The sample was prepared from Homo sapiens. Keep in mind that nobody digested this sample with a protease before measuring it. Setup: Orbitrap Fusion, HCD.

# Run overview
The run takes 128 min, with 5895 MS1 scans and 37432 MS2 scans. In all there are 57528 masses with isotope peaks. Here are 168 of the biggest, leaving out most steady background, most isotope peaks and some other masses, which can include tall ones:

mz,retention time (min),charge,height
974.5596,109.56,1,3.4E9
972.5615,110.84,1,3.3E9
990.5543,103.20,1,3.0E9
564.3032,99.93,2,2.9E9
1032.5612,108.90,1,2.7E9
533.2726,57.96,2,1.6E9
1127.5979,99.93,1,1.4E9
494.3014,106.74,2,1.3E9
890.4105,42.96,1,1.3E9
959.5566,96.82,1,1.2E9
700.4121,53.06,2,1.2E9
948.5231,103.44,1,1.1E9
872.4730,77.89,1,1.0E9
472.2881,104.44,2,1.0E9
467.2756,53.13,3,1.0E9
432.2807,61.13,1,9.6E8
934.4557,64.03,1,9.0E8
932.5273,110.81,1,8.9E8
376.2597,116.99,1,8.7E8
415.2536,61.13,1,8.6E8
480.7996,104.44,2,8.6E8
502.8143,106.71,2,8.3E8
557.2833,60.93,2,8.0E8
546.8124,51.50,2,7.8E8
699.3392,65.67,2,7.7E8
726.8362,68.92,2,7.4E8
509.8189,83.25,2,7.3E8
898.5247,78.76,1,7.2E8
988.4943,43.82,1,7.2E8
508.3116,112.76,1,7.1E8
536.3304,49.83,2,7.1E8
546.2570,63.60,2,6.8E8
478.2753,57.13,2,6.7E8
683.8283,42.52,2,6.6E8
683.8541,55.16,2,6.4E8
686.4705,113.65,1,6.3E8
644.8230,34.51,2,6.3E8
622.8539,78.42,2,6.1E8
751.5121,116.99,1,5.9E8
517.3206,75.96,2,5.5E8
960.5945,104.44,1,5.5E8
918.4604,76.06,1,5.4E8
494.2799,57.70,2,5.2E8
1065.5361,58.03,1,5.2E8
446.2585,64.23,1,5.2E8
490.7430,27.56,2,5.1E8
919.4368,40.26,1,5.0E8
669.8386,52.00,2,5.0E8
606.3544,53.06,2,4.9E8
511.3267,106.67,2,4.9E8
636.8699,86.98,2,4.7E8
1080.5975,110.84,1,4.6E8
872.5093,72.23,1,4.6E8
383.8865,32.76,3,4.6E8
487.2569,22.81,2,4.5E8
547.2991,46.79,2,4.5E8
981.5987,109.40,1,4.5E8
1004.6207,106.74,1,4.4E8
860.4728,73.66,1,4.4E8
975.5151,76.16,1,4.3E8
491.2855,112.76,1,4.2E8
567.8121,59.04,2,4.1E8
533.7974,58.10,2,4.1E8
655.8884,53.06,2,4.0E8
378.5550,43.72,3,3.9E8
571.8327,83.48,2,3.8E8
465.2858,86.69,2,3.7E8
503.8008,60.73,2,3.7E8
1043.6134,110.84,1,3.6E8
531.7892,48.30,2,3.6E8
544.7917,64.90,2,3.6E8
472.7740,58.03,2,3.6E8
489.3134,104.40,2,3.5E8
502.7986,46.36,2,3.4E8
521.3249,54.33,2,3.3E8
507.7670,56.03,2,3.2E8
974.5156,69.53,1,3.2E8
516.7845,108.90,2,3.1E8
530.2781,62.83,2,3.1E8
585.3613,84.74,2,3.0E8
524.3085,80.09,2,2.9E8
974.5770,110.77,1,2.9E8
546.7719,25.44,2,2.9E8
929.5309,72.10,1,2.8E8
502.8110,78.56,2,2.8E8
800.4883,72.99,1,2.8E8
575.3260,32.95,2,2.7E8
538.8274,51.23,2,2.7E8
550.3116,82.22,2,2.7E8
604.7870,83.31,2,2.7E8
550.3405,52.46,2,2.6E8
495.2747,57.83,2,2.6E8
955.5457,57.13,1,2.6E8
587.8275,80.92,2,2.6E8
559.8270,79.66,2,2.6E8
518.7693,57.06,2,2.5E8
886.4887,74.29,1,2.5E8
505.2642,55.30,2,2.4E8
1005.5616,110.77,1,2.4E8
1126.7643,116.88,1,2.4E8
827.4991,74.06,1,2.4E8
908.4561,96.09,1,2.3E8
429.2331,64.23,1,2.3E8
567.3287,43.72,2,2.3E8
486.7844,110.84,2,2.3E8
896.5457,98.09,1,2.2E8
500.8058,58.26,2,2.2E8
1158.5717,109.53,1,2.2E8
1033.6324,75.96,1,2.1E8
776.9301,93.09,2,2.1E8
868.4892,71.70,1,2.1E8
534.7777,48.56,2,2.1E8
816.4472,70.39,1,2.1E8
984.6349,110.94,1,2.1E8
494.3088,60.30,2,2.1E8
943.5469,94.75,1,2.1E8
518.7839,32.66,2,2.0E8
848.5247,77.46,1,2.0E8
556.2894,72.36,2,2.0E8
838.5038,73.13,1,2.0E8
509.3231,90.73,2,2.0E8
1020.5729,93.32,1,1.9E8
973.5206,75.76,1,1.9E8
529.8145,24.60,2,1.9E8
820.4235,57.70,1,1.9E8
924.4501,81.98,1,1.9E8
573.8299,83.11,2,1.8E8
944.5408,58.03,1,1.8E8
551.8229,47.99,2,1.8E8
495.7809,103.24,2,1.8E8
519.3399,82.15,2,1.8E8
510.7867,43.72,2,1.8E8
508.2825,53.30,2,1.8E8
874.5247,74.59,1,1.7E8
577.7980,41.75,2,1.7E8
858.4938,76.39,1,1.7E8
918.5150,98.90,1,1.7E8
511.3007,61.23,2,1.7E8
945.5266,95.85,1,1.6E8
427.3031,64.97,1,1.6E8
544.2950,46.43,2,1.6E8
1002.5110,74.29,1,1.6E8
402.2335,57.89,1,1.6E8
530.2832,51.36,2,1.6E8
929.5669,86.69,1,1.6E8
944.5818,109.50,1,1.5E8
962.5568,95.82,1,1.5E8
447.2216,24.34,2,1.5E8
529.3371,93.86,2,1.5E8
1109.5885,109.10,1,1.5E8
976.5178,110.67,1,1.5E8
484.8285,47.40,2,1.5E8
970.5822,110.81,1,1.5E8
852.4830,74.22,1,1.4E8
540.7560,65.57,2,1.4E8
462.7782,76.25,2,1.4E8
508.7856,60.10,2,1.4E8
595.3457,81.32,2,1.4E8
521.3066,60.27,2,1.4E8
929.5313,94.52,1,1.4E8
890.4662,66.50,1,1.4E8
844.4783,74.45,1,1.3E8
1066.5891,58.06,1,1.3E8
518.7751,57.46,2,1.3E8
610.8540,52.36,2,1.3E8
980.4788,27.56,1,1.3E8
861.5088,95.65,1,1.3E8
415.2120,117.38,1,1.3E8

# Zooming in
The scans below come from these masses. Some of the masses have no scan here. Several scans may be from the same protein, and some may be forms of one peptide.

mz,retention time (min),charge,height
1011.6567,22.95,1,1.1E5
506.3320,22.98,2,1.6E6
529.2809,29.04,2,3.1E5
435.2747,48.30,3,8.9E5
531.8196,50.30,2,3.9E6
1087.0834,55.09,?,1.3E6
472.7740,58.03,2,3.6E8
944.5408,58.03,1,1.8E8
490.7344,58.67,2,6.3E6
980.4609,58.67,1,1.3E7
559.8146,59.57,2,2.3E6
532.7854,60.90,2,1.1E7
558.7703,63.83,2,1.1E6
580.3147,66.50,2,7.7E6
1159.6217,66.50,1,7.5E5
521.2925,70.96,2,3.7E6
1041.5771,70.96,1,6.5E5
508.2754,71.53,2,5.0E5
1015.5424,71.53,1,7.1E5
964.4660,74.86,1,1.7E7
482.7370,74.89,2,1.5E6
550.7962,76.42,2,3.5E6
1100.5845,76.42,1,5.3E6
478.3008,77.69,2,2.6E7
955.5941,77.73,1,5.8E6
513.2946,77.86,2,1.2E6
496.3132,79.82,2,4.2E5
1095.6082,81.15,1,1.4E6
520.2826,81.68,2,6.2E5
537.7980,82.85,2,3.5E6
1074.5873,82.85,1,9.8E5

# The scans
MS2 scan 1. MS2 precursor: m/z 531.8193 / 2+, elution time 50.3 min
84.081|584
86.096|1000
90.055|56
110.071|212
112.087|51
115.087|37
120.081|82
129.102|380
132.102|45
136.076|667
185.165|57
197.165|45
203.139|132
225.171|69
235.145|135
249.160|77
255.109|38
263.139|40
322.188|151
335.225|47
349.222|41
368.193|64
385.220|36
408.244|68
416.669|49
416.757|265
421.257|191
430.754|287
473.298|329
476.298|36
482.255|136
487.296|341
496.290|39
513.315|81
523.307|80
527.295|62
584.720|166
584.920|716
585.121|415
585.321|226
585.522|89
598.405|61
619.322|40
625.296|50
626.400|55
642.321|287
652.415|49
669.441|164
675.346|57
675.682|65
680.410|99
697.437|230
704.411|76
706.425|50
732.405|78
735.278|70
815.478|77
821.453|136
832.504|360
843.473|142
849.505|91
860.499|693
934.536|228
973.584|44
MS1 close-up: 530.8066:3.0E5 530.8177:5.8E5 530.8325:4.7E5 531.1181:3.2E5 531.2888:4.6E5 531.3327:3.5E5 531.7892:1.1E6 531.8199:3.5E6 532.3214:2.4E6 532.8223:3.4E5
Assignment: KLDRLAYIA
Estimated confidence: 0.99
Ion assignments: y1 (90.055), y2 (203.139), y6 (706.425), y7 (821.453), y8 (934.536), b4 (513.315), b5 (626.400), b6 (697.437), b6(2+) (349.222), b7 (860.499), b7(2+) (430.754), b8 (973.584), b8(2+) (487.296), b4-17 (496.290), b6-17 (680.410), b7-17 (843.473), a5 (598.405), a6 (669.441), a7 (832.504), parent-17(2+) (523.307), int(LDR) (385.220), immonium K-17 (84.081), immonium L/I (86.096), immonium R-17 (112.087), immonium Y (136.076)

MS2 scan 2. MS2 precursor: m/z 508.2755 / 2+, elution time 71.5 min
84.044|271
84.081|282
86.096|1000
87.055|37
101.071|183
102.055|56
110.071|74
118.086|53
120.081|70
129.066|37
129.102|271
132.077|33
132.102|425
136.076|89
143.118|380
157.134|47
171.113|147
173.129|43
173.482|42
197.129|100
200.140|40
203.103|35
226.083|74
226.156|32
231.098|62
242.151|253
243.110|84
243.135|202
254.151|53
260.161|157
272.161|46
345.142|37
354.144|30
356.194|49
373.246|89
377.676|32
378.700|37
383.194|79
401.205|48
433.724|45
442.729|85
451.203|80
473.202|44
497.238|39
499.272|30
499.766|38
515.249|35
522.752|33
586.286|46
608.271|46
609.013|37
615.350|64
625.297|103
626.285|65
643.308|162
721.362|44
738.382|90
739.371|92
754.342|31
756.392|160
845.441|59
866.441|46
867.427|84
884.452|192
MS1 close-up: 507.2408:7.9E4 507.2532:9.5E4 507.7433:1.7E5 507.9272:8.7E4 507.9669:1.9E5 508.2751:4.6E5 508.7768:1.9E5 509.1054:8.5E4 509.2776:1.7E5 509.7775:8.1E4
Assignment: GLTENQLQL
Estimated confidence: 0.99
Ion assignments: y1 (132.102), y2 (260.161), y3 (373.246), y5 (615.350), y7 (845.441), b2 (171.113), b3 (272.161), b4 (401.205), b5 (515.249), b6 (643.308), b7 (756.392), b8 (884.452), y2-18 (242.151), y2-17 (243.135), b3-18 (254.151), b4-18 (383.194), b5-18 (497.238), b6-18 (625.297), b6-17 (626.285), b7-18 (738.382), b7-17 (739.371), b8-18 (866.441), b8-17 (867.427), a2 (143.118), parent-18(2+) (499.272), parent-17(2+) (499.766), int(TE-28) (203.103), int(TE) (231.098), int(NQ) (243.110), int(TEN) (345.142), int(NQL) (356.194), int(TENQ) (473.202), immonium E-18 (84.044), immonium L/I (86.096), immonium N (87.055), immonium Q (101.071), immonium E (102.055)

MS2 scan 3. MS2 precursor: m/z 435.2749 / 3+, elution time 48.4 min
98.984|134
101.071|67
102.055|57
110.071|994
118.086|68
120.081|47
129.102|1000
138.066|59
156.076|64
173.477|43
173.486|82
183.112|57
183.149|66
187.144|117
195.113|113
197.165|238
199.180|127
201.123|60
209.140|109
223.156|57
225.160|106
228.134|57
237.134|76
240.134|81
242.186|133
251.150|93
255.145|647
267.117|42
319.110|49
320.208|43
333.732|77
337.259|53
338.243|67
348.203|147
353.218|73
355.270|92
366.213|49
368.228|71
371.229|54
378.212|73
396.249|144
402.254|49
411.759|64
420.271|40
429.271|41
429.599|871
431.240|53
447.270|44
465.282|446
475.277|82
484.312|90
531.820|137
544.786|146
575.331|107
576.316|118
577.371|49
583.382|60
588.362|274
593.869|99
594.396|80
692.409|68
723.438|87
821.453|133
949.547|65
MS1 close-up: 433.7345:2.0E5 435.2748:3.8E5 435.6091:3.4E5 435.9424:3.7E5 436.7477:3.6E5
Assignment: KLLKEVQPLHV
Estimated confidence: 0.99
Ion assignments: y1 (118.086), y2 (255.145), y3 (368.228), y4 (465.282), y6 (692.409), y7 (821.453), y8 (949.547), y8(2+) (475.277), y9(2+) (531.820), y10(2+) (588.362), b2 (242.186), b3 (355.270), b7(2+) (420.271), b10(2+) (593.869), y2-18 (237.134), y4-18 (447.270), y5-17 (576.316), b2-17 (225.160), b3-18 (337.259), b3-17 (338.243), b5-18 (594.396), b7-17(2+) (411.759), parent-18(3+) (429.271), parent-17(3+) (429.599), int(LH-28) (223.156), int(VQ) (228.134), int(LH) (251.150), int(PLH) (348.203), int(LKE-18) (353.218), int(LKE) (371.229), int(LLKE) (484.312), immonium Q (101.071), immonium E (102.055), immonium H (110.071)

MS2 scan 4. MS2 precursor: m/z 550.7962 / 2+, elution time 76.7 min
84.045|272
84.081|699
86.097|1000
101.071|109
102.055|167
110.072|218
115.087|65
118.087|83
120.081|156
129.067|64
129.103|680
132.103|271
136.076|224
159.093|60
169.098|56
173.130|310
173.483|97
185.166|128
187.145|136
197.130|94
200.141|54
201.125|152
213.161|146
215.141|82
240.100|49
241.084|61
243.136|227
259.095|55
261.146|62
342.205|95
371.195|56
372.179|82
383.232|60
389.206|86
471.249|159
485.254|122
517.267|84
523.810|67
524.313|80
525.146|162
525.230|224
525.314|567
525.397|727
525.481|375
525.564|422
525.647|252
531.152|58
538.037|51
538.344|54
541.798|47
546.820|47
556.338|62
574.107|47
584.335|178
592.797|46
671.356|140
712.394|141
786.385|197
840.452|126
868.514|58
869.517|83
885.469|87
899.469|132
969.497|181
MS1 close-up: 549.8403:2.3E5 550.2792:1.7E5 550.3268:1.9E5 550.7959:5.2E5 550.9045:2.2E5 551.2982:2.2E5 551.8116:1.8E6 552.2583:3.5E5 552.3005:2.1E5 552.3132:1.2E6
Assignment: VLEEIQQEL
Estimated confidence: 0.99
Ion assignments: y1 (132.103), y2 (261.146), y3 (389.206), y4 (517.267), b2 (213.161), b3 (342.205), b4 (471.249), b5 (584.335), b6 (712.394), b7 (840.452), b8 (969.497), y2-18 (243.136), y3-18 (371.195), y3-17 (372.179), a2 (185.166), a5 (556.338), parent-18(2+) (541.798), immonium E-18 (84.045), immonium L/I (86.097), immonium Q (101.071), immonium E (102.055)

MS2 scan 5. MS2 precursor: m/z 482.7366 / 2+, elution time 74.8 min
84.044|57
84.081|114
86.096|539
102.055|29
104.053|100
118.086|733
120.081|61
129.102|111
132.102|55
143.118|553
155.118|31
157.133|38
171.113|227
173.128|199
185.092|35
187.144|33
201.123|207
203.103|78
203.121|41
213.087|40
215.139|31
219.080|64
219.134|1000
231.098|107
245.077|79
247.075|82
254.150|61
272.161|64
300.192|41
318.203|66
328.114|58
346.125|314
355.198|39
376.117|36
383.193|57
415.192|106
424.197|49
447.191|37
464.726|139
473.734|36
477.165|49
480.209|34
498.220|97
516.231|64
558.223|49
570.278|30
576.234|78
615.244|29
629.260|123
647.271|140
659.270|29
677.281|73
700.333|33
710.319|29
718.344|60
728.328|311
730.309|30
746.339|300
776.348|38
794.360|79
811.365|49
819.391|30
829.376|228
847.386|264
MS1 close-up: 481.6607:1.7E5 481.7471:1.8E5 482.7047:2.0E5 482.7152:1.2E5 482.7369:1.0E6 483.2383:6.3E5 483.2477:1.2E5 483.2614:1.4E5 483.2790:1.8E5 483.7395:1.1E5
Assignment: GLTEDMVTV
Estimated confidence: 0.99
Ion assignments: y1 (118.086), y2 (219.134), y3 (318.203), y7 (794.360), b2 (171.113), b3 (272.161), b5 (516.231), b6 (647.271), b7 (746.339), b8 (847.386), y2-18 (201.123), y3-18 (300.192), y7-18 (776.348), b3-18 (254.150), b4-18 (383.193), b5-18 (498.220), b6-18 (629.260), b7-18 (728.328), b8-18 (829.376), a2 (143.118), a7 (718.344), a8 (819.391), parent-18(2+) (473.734), int(LT-28) (187.144), int(TE-28) (203.103), int(TE-18) (213.087), int(LT) (215.139), int(DM-28) (219.080), int(TE) (231.098), int(ED) (245.077), int(DM) (247.075), int(TED-18) (328.114), int(TED) (346.125), int(EDM) (376.117), int(DMVT) (447.191), int(TEDM) (477.165), immonium E-18 (84.044), immonium L/I (86.096), immonium E (102.055), immonium M (104.053)

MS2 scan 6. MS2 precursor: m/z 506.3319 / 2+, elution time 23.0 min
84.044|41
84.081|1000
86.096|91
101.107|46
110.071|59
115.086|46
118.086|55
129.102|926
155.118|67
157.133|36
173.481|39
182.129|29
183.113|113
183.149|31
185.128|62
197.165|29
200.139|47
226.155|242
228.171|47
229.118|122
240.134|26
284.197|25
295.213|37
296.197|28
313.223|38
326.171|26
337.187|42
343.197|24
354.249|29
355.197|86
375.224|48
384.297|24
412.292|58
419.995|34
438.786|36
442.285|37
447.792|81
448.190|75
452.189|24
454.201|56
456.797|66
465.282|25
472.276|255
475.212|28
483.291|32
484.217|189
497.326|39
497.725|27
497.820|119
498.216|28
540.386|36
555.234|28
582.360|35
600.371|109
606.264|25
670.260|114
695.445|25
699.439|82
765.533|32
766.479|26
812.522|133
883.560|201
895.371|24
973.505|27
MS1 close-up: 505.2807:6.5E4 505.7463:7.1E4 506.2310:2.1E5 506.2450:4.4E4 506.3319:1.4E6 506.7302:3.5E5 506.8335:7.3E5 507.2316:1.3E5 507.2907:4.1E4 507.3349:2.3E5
Assignment: KALVKPKEV
Estimated confidence: 0.99
Ion assignments: y1 (118.086), y3 (375.224), y4 (472.276), y5 (600.371), y6 (699.439), y7 (812.522), y8 (883.560), y8(2+) (442.285), b2 (200.139), b3 (313.223), b4 (412.292), b5 (540.386), b7 (765.533), b8(2+) (447.792), y2-18 (229.118), y5-18 (582.360), b2-18 (182.129), b2-17 (183.113), b3-18 (295.213), b3-17 (296.197), b8-18(2+) (438.786), a1 (101.107), a4 (384.297), parent-18(2+) (497.326), parent-17(2+) (497.820), int(ALV) (284.197), int(PKE-18) (337.187), int(KPK) (354.249), int(PKE) (355.197), int(KPKE) (483.291), immonium E-18 (84.044), immonium K-17 (84.081), immonium L/I (86.096)
Probably mixed in: AM[Oxidation]HAQDPQV [z=2] - y3 (343.197), b5 (555.234), b6 (670.260), b8 (895.371)

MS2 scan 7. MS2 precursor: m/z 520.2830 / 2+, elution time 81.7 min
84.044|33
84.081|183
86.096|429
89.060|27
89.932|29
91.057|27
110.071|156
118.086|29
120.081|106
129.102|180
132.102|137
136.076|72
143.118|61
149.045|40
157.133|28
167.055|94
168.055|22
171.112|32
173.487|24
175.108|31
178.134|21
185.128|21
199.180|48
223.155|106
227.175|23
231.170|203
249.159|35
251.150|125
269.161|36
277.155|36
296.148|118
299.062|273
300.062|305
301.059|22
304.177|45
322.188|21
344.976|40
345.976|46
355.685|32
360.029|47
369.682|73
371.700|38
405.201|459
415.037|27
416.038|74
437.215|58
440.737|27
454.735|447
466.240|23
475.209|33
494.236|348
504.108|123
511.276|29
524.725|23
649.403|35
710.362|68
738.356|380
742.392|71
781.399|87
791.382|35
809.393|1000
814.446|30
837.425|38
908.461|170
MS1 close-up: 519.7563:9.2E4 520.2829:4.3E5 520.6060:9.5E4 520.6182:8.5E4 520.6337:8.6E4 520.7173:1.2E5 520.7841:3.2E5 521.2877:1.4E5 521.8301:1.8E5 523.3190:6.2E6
Assignment: HLADGPFAVL
Estimated confidence: 0.99
Ion assignments: y1 (132.102), y2 (231.170), b2 (251.150), b3 (322.188), b4 (437.215), b5 (494.236), b6(2+) (296.148), b7 (738.356), b7(2+) (369.682), b8 (809.393), b8(2+) (405.201), b9 (908.461), b9(2+) (454.735), b3-18 (304.177), b8-18 (791.382), a2 (223.155), a5 (466.240), a7 (710.362), a8 (781.399), parent-18(2+) (511.276), int(AV-28) (143.118), int(LA-28) (157.133), int(AV) (171.112), int(LA) (185.128), immonium L/I (86.096), immonium H (110.071), immonium F (120.081)

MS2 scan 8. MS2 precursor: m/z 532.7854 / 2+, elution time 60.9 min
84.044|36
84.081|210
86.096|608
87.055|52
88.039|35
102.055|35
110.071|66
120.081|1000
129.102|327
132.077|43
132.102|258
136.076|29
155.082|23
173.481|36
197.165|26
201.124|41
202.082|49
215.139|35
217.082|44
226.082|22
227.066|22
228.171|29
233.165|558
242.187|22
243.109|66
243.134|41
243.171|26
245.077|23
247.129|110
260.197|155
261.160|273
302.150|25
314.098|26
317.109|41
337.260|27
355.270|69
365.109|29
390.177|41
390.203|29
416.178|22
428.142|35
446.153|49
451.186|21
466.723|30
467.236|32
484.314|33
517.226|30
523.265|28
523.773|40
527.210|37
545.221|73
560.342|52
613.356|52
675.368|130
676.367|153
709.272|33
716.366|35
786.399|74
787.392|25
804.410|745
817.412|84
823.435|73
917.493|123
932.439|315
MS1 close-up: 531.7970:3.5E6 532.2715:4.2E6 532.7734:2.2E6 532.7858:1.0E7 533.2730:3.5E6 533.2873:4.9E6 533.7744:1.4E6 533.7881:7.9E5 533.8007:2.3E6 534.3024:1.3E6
Assignment: FLEDSNVKL
Estimated confidence: 0.99
Ion assignments: y1 (132.102), y2 (260.197), y5 (560.342), y6 (675.368), y7 (804.410), y8 (917.493), b2 (261.160), b3 (390.203), b8(2+) (467.236), y2-17 (243.171), y7-18 (786.399), a2 (233.165), int(SN) (202.082), int(LE-28) (215.139), int(ED-28) (217.082), int(ED-18) (227.066), int(VK) (228.171), int(LE) (243.134), int(ED) (245.077), int(DSN) (317.109), int(DSNV) (416.178), int(EDSN) (446.153), immonium E-18 (84.044), immonium K-17 (84.081), immonium L/I (86.096), immonium N (87.055), immonium D (88.039), immonium E (102.055), immonium F (120.081)
Probably mixed in: KLIEECTDL [z=2] - b2 (242.187), y2 (247.129), b3 (355.270), y4 (451.186), b4 (484.314), b5 (613.356), y6 (709.272), b6 (716.366), b7 (817.412), b8 (932.439)

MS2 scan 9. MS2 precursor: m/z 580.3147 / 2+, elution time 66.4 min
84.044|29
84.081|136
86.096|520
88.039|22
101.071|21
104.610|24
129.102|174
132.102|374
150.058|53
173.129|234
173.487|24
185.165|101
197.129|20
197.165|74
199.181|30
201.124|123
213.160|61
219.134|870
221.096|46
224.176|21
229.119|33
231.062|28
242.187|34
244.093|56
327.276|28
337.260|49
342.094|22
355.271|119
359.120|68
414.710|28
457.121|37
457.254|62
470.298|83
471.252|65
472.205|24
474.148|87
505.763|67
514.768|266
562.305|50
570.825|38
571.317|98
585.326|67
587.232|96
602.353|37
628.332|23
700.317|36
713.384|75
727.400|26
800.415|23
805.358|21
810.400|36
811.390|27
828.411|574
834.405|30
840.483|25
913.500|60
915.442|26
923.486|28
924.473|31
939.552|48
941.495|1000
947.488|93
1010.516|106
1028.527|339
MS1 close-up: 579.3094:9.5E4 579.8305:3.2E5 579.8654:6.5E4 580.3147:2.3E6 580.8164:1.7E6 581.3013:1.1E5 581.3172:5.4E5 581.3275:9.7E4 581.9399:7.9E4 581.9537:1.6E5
Assignment: KLIDDQDISI
Estimated confidence: 0.99
Ion assignments: y1 (132.102), y2 (219.134), y7 (805.358), b2 (242.187), b3 (355.271), b4 (470.298), b5 (585.326), b6 (713.384), b7 (828.411), b7(2+) (414.710), b8 (941.495), b8(2+) (471.252), b9 (1028.527), b9(2+) (514.768), y2-18 (201.124), b2-18 (224.176), b3-18 (337.260), b7-18 (810.400), b7-17 (811.390), b8-18 (923.486), b8-17 (924.473), b9-18 (1010.516), b9-18(2+) (505.763), a3 (327.276), a7 (800.415), a8 (913.500), int(ID) (229.119), int(DD) (231.062), int(DQ) (244.093), int(DDQ) (359.120), int(IDDQ) (472.205), int(DDQD) (474.148), immonium Q-17 (84.044), immonium K-17 (84.081), immonium L/I (86.096), immonium D (88.039), immonium Q (101.071)

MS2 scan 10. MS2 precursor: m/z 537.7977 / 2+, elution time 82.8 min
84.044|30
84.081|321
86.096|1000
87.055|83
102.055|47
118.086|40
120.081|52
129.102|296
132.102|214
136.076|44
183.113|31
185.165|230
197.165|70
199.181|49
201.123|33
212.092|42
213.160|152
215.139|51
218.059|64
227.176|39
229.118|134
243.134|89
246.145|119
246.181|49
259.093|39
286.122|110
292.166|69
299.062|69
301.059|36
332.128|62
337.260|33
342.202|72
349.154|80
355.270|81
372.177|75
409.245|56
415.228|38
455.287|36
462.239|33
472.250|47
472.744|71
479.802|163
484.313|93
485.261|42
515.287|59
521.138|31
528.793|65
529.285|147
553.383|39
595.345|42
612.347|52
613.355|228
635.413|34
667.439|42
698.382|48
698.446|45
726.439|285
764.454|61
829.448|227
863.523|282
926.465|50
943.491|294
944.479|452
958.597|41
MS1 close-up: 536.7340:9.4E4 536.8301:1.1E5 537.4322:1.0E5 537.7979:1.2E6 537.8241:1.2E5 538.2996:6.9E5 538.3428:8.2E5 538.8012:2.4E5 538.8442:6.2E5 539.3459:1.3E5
Assignment: KLLEEICNL
Estimated confidence: 0.99
Ion assignments: y1 (132.102), y2 (246.145), y3 (349.154), y4 (462.239), b3 (355.270), b4 (484.313), b5 (613.355), b6 (726.439), b7 (829.448), b7(2+) (415.228), b8 (943.491), b8(2+) (472.250), y2-17 (229.118), y3-17 (332.128), b3-18 (337.260), b5-18 (595.345), b8-17 (926.465), a6 (698.446), parent-18(2+) (528.793), parent-17(2+) (529.285), int(LL-28) (199.181), int(LE-28) (215.139), int(CN) (218.059), int(LL) (227.176), int(LE) (243.134), int(EE) (259.093), int(LEE) (372.177), int(LLEE) (485.261), immonium E-18 (84.044), immonium K-17 (84.081), immonium L/I (86.096), immonium N (87.055), immonium E (102.055)
Probably mixed in: VIVELIYKV [z=2] - y1 (118.086), b2 (213.160), y2 (246.181), y3 (409.245), y5 (635.413), b6 (667.439), y6 (764.454), y7 (863.523), b8 (958.597)

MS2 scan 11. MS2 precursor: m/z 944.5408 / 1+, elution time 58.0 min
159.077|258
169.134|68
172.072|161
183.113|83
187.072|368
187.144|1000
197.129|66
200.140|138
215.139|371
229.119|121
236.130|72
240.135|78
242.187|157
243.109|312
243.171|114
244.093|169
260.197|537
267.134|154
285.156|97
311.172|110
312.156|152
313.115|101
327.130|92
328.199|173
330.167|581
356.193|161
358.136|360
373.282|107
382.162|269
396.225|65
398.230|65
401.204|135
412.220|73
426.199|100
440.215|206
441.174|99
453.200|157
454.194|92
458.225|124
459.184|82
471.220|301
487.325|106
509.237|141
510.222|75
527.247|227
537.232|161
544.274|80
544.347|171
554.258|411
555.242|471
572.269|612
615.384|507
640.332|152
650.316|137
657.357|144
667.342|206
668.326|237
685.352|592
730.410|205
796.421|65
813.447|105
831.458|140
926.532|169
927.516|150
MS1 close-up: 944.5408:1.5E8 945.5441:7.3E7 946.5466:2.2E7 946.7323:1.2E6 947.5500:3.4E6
Assignment: TLDAGNIKL
Estimated confidence: 0.99
Ion assignments: y2 (260.197), y3 (373.282), y4 (487.325), y5 (544.347), y6 (615.384), y7 (730.410), b2 (215.139), b3 (330.167), b4 (401.204), b5 (458.225), b6 (572.269), b7 (685.352), b8 (813.447), y2-18 (242.187), b5-18 (440.215), b6-18 (554.258), b6-17 (555.242), b7-18 (667.342), b7-17 (668.326), b8-17 (796.421), a2 (187.144), a6 (544.274), a7 (657.357), parent-18 (926.532), parent-17 (927.516), int(DA-28) (159.077), int(GN) (172.072), int(DA) (187.072), int(LD) (229.119), int(AGN) (243.109), int(DAG) (244.093), int(GNI) (285.156), int(AGNI) (356.193), int(DAGN) (358.136)

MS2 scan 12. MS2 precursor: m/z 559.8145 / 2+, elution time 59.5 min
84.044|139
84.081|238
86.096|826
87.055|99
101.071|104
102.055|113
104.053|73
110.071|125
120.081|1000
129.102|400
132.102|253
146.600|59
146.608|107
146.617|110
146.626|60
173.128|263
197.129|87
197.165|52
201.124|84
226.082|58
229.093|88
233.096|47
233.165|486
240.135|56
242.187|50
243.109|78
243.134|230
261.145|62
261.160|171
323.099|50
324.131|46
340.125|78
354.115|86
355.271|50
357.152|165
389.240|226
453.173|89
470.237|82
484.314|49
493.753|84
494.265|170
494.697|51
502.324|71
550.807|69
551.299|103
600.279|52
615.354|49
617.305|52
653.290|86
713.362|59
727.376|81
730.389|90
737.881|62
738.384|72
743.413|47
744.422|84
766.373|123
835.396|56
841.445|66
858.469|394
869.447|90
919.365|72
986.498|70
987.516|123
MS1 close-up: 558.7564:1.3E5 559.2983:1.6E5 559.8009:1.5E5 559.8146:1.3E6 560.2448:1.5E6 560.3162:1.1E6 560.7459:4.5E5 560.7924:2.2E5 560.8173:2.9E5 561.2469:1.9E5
Assignment: FLNNQIKEL
Estimated confidence: 0.85
Not ruled out: IFNNQLKEL (0.15)
Ion assignments for the first candidate: y1 (132.102), y2 (261.145), y3 (389.240), y4 (502.324), y6 (744.422), b2 (261.160), b5 (617.305), b6 (730.389), b8(2+) (494.265), y2-18 (243.134), y4-18 (484.314), b5-17 (600.279), b6-17 (713.362), a2 (233.165), parent-18(2+) (550.807), parent-17(2+) (551.299), int(NN) (229.093), int(NQ) (243.109), int(NNQ) (357.152), int(LNNQ) (470.237), immonium E-18 (84.044), immonium K-17 (84.081), immonium L/I (86.096), immonium N (87.055), immonium Q (101.071), immonium E (102.055), immonium F (120.081)
Probably mixed in: KILEMQNEL [z=2] - b2 (242.187), b3 (355.271), b5 (615.354), b6 (743.413), b8 (986.498)

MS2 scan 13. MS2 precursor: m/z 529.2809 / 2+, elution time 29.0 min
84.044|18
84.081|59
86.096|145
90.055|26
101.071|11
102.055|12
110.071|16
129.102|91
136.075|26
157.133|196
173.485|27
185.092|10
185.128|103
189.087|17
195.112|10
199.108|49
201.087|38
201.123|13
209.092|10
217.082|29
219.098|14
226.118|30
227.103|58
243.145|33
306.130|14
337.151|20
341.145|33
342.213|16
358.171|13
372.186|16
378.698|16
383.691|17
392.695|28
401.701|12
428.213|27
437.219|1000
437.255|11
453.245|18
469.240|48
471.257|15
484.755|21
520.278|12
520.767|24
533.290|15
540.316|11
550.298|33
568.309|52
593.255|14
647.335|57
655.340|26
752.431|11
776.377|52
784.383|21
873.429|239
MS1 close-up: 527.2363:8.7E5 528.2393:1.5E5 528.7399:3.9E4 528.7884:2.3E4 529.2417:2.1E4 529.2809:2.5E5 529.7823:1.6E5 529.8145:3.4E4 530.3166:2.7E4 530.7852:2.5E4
Assignment: ALPENKVSEA
Estimated confidence: 0.99
Ion assignments: y1 (90.055), y2 (219.098), y3 (306.130), y5 (533.290), y6 (647.335), y7 (776.377), y8 (873.429), y8(2+) (437.219), b2 (185.128), b7 (752.431), b9(2+) (484.755), y2-18 (201.087), y8-18(2+) (428.213), a2 (157.133), parent-18(2+) (520.278), parent-17(2+) (520.767), int(SE-28) (189.087), int(PE-28) (199.108), int(PE-18) (209.092), int(SE) (217.082), int(PE) (227.103), int(NK) (243.145), int(PEN) (341.145), int(NKV) (342.213), int(ENK) (372.186), int(PENK) (469.240), int(ENKV) (471.257), int(PENKV) (568.309), int(PENKVS) (655.340), immonium E-18 (84.044), immonium K-17 (84.081), immonium L/I (86.096), immonium E (102.055)

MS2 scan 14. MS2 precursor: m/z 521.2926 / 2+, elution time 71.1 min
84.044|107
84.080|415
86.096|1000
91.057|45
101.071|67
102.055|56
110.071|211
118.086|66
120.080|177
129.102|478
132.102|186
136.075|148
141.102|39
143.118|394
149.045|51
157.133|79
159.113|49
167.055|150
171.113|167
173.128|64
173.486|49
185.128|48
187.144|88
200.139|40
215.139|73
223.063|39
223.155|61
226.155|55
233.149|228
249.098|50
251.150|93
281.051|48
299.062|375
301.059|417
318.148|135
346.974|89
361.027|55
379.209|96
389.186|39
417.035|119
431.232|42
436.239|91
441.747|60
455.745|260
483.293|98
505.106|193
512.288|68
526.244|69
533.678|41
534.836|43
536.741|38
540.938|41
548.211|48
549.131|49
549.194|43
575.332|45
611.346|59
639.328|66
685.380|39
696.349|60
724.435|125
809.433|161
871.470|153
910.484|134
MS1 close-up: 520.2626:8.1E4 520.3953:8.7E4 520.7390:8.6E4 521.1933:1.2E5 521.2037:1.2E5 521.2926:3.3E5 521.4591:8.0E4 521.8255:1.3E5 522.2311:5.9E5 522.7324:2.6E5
Assignment: GLM[Oxidation]LQHITL
Estimated confidence: 0.99
Ion assignments: y1 (132.102), y2 (233.149), y4 (483.293), y5 (611.346), y6 (724.435), y7 (871.470), y7(2+) (436.239), b2 (171.113), b3 (318.148), b4 (431.232), b6 (696.349), b7 (809.433), b8 (910.484), b8(2+) (455.745), y2-18 (215.139), a2 (143.118), parent-18(2+) (512.288), int(HI-28) (223.155), int(HI) (251.150), int(LQH) (379.209), int(M[Oxidation]LQ) (389.186), int(M[Oxidation]LQH) (526.244), immonium Q-17 (84.044), immonium L/I (86.096), immonium Q (101.071), immonium H (110.071)

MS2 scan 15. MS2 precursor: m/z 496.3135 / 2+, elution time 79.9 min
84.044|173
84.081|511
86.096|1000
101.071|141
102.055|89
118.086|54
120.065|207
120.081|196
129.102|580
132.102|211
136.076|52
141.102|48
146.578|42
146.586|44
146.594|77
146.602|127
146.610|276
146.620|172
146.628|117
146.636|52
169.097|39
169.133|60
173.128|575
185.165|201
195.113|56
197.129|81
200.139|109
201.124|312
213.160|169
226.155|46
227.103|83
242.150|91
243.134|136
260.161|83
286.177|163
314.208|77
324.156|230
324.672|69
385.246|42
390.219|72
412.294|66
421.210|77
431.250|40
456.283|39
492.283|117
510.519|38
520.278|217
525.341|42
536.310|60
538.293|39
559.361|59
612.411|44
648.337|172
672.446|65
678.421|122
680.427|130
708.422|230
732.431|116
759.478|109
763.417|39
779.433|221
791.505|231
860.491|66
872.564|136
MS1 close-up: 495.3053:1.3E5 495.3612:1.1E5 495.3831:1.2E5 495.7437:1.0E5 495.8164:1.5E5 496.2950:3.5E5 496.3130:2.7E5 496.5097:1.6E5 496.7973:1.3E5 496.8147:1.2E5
Assignment: SLLAKVFIT
Estimated confidence: 0.99
Ion assignments: y1 (120.065), y6 (678.421), y7 (791.505), b2 (201.124), b3 (314.208), b4 (385.246), b6 (612.411), b7 (759.478), b8 (872.564), y1-18 (102.055), a2 (173.128), int(LAKV) (412.294), immonium K-17 (84.081), immonium L/I (86.096), immonium F (120.081)
Probably mixed in: VLPPEPVQL [z=2] - y1 (132.102), b2 (213.160), y2 (260.161), y4 (456.283), b5 (536.310), b7 (732.431), y7 (779.433), b8 (860.491)

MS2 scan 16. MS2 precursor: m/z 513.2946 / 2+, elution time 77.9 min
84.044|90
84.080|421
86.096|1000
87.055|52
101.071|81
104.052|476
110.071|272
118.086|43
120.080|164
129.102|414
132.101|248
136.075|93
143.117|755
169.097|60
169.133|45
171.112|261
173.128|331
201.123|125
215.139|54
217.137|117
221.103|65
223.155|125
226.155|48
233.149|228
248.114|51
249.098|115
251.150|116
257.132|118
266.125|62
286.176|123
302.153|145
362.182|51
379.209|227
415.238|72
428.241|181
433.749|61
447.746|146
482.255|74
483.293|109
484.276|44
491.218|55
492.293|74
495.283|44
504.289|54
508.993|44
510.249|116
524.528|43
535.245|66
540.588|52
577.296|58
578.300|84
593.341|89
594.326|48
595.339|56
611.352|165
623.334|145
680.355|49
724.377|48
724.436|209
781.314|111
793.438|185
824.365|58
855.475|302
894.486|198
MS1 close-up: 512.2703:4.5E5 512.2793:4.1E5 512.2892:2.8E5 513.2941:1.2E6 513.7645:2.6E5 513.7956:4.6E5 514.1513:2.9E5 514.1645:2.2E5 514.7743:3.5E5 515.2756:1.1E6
Against scan 14, this peptide measures about 16.00 Da lighter. The peaks in common include scan 14's b2, y1, y2, y4, y5 and y6. Shifted by that mass: that scan's b3 to 302.153, b4 to 415.238, b6 to 680.355, b7 to 793.438, b8 to 894.486.
Assignment: GLMLQHITL
Estimated confidence: 0.99
Ion assignments: y1 (132.101), y2 (233.149), y4 (483.293), y5 (611.352), y6 (724.436), y7 (855.475), y7(2+) (428.241), b2 (171.112), b3 (302.153), b4 (415.238), b6 (680.355), b7 (793.438), b8 (894.486), b8(2+) (447.746), y2-18 (215.139), y5-18 (593.341), y5-17 (594.326), a2 (143.117), parent-18(2+) (504.289), int(HI-28) (223.155), int(HI) (251.150), int(QH) (266.125), int(LQH) (379.209), int(LQHI) (492.293), int(MLQH) (510.249), immonium Q-17 (84.044), immonium L/I (86.096), immonium Q (101.071), immonium M (104.052), immonium H (110.071)

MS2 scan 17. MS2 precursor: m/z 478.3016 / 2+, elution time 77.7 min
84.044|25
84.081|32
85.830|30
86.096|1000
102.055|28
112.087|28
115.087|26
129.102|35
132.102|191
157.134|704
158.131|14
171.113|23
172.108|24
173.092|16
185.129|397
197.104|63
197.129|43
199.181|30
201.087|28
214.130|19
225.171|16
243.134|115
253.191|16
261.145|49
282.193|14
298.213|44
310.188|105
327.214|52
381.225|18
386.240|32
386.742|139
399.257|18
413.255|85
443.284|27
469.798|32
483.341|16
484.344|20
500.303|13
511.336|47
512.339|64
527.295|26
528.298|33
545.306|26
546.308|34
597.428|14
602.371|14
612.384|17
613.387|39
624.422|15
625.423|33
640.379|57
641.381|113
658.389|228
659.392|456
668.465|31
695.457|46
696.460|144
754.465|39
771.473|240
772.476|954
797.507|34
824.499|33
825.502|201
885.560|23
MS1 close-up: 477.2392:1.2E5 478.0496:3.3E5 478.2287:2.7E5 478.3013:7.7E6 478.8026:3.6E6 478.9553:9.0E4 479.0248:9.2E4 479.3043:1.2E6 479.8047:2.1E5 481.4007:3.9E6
Assignment: ALLGRLAEL
Estimated confidence: 0.95
Ion assignments: y1 (132.102), y2 (261.145), y6 (658.389), y7 (771.473), y7(2+) (386.240), b2 (185.129), b3 (298.213), b5 (511.336), b6 (624.422), b7 (695.457), b8 (824.499), y2-18 (243.134), y6-18 (640.379), a2 (157.134), a5 (483.341), int(LG) (171.113), int(AE-28) (173.092), int(AE) (201.087), int(GR) (214.130), int(LGR) (327.214), immonium E-18 (84.044), immonium L/I (86.096), immonium E (102.055), immonium R-17 (112.087)

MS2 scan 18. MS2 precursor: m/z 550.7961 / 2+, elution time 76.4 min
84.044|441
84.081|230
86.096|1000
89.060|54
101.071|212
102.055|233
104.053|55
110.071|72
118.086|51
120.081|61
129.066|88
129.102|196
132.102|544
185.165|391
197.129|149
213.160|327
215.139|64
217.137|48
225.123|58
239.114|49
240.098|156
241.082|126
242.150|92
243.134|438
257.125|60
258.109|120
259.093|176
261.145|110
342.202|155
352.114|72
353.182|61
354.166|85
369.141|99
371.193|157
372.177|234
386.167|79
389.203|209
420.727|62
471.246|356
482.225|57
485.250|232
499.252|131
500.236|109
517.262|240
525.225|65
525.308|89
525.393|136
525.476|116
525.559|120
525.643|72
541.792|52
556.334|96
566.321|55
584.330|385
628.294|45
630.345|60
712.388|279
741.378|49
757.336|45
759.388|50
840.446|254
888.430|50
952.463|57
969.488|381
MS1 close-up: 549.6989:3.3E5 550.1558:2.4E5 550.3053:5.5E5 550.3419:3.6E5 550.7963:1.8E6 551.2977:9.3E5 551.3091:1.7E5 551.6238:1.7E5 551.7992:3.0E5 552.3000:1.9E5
Same precursor as scan 4 and at about the same time. Shared peaks include that scan's b5, b6, b7, b8, y1, y2, y3 and y4.
Assignment: VLEEIQQEL
Estimated confidence: 0.99
Ion assignments: y1 (132.102), y2 (261.145), y3 (389.203), y4 (517.262), y5 (630.345), y6 (759.388), y7 (888.430), b2 (213.160), b3 (342.202), b4 (471.246), b5 (584.330), b6 (712.388), b7 (840.446), b8 (969.488), y2-18 (243.134), y3-18 (371.193), y3-17 (372.177), y4-18 (499.252), y4-17 (500.236), y6-18 (741.378), b5-18 (566.321), b8-17 (952.463), a2 (185.165), a5 (556.334), parent-18(2+) (541.792), int(QE-18) (240.098), int(EE-18) (241.082), int(IQ) (242.150), int(QQ) (257.125), int(QE) (258.109), int(EE) (259.093), int(QQE) (386.167), immonium E-18 (84.044), immonium L/I (86.096), immonium Q (101.071), immonium E (102.055)

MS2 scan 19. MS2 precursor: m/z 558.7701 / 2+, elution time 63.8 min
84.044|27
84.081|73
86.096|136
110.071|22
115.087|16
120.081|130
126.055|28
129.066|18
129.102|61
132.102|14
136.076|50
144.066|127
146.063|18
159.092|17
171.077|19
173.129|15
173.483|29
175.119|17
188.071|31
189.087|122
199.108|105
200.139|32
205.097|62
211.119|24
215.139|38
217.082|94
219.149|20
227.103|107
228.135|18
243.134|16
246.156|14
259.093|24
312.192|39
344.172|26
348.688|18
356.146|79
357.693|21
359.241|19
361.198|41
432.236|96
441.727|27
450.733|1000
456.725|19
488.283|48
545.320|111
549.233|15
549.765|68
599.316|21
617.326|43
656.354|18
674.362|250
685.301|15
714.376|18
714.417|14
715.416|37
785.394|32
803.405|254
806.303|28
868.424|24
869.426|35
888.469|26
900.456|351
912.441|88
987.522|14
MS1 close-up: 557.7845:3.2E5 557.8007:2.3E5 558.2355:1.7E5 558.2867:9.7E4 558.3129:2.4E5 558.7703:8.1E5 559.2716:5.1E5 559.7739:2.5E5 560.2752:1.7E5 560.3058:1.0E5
Assignment: DTPEEIARW
Estimated confidence: 0.99
Ion assignments: y1 (205.097), y2 (361.198), y3 (432.236), y4 (545.320), y5 (674.362), y6 (803.405), y7 (900.456), y7(2+) (450.733), b2 (217.082), b6 (685.301), b8 (912.441), b8(2+) (456.725), y2-17 (344.172), y5-18 (656.354), y6-18 (785.394), y7-18(2+) (441.727), a2 (189.087), parent-18(2+) (549.765), int(TP) (199.108), int(EI-28) (215.139), int(PE) (227.103), int(EI) (243.134), int(EE) (259.093), int(PEE) (356.146), immonium E-18 (84.044), immonium L/I (86.096), immonium W (159.092)

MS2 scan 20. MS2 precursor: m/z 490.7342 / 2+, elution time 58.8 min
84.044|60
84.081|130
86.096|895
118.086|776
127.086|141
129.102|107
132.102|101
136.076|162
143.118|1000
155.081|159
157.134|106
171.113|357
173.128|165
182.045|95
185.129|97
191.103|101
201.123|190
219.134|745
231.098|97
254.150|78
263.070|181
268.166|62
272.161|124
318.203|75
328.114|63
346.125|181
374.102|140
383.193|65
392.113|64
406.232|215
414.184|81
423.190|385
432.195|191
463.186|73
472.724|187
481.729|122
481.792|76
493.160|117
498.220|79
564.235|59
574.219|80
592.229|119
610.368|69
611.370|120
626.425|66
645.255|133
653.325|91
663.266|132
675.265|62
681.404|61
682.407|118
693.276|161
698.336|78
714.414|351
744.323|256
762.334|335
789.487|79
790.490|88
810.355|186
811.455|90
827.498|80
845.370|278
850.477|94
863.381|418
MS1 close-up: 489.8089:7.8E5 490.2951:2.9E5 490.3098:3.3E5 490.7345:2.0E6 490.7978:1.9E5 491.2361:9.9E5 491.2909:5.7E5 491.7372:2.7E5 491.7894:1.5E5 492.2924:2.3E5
Against scan 5, the neutral mass is about 16.00 Da heavier. The peaks in common include that scan's b2, b3, y1, y2 and y3. Moved by the same mass: that scan's b6 to 663.266, b7 to 762.334, b8 to 863.381, y7 to 810.355.
Assignment: GLTEDM[Oxidation]VTV
Estimated confidence: 0.99
Ion assignments: y1 (118.086), y2 (219.134), y3 (318.203), y7 (810.355), b2 (171.113), b3 (272.161), b6 (663.266), b7 (762.334), b8 (863.381), y2-18 (201.123), b3-18 (254.150), b4-18 (383.193), b5-18 (498.220), b6-18 (645.255), b7-64 (698.336), b7-18 (744.323), b8-18 (845.370), a2 (143.118), parent-18(2+) (481.729), int(TE) (231.098), int(DM[Oxidation]) (263.070), int(TED-18) (328.114), int(TED) (346.125), int(EDM[Oxidation]-18) (374.102), int(EDM[Oxidation]) (392.113), int(DM[Oxidation]VT) (463.186), int(TEDM[Oxidation]) (493.160), immonium E-18 (84.044), immonium L/I (86.096)

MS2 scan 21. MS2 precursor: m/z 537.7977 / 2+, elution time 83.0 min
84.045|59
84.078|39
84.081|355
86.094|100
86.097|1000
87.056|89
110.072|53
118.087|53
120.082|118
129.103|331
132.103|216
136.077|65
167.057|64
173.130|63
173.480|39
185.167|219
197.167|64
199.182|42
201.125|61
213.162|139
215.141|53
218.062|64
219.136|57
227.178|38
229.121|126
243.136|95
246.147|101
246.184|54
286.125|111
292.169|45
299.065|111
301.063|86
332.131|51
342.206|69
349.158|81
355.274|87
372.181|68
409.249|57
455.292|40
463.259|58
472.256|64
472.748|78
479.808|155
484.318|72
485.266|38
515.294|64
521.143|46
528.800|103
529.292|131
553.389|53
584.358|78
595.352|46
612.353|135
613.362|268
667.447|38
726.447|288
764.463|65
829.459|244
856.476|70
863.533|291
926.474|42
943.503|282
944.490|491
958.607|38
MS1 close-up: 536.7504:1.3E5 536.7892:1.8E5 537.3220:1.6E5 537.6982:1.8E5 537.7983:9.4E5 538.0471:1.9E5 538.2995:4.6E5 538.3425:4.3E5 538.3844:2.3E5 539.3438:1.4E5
The same precursor as scan 10 and at about the same time. Recurring here: that scan's b5, b6, b7, b8, b8(2+), y1, y2 and y3.
Assignment: KLLEEICNL
Estimated confidence: 0.99
Ion assignments: y1 (132.103), y2 (246.147), y3 (349.158), b3 (355.274), b4 (484.318), b5 (613.362), b6 (726.447), b7 (829.459), b8 (943.503), b8(2+) (472.256), y2-17 (229.121), y3-17 (332.131), b5-18 (595.352), b8-17 (926.474), parent-18(2+) (528.800), parent-17(2+) (529.292), int(LL-28) (199.182), int(LE-28) (215.141), int(CN) (218.062), int(LL) (227.178), int(LE) (243.136), int(LEE) (372.181), int(LLEE) (485.266), immonium E-18 (84.045), immonium K-17 (84.081), immonium L/I (86.097), immonium N (87.056)
Probably mixed in: VIVELIYKV [z=2] - y1 (118.087), b2 (213.162), y2 (246.184), y3 (409.249), b6 (667.447), y6 (764.463), y7 (863.533), b8 (958.607)

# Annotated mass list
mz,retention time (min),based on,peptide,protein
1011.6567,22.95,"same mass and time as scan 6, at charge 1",KALVKPKEV,RPL29
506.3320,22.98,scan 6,KALVKPKEV,RPL29
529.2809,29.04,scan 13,ALPENKVSEA,HUWE1
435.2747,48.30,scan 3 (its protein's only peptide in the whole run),KLLKEVQPLHV,INTS9 (rests on one peptide)
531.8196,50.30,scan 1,KLDRLAYIA,RPL29
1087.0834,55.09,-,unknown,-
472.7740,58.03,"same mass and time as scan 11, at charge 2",TLDAGNIKL,PRPF40A
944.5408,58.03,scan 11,TLDAGNIKL,PRPF40A
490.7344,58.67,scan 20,GLTEDM[Oxidation]VTV,HUWE1
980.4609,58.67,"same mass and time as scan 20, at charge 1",GLTEDM[Oxidation]VTV,HUWE1
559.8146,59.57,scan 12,FLNNQIKEL,SPG11
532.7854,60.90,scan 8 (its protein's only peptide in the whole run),FLEDSNVKL,CLMN (rests on one peptide)
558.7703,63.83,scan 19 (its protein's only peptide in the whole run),DTPEEIARW,NUFIP1 (rests on one peptide)
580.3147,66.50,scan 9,KLIDDQDISI,SPG11
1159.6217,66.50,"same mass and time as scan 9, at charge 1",KLIDDQDISI,SPG11
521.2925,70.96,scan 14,GLM[Oxidation]LQHITL,GNPAT
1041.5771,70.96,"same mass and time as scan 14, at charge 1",GLM[Oxidation]LQHITL,GNPAT
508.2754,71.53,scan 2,GLTENQLQL,HUWE1
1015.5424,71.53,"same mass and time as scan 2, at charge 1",GLTENQLQL,HUWE1
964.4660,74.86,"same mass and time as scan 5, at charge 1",GLTEDMVTV,HUWE1
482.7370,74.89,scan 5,GLTEDMVTV,HUWE1
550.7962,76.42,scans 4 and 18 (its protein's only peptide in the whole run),VLEEIQQEL,RPAIN (rests on one peptide)
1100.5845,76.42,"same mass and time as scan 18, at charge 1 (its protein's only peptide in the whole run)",VLEEIQQEL,RPAIN (rests on one peptide)
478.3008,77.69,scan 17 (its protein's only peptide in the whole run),ALLGRLAEL,KDM5C (rests on one peptide)
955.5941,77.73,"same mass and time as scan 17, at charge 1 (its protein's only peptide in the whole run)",ALLGRLAEL,KDM5C (rests on one peptide)
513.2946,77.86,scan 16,GLMLQHITL,GNPAT
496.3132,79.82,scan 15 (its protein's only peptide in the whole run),SLLAKVFIT,NHEJ1 (rests on one peptide)
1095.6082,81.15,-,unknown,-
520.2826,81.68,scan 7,HLADGPFAVL,HUWE1
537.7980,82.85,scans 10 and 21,KLLEEICNL,HUWE1
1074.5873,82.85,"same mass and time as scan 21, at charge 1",KLLEEICNL,HUWE1

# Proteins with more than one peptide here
- Scans 1 and 6: 2 peptides of Large ribosomal subunit protein eL29 (RPL29, P47914). These scans cover residues 73-81 and 92-100 of its 159 residues.
- Scans 2, 5, 7, 10, 13, 20 and 21: 5 peptides of E3 ubiquitin-protein ligase HUWE1 (HUWE1, Q7Z6Z7). These scans cover residues 683-691, 1749-1757, 3463-3472, 3575-3583 and 3976-3985 of its 4374 residues.
- Scans 9 and 12: 2 peptides of Spatacsin (SPG11, Q96JI7). These scans cover residues 140-149 and 617-625 of its 2443 residues.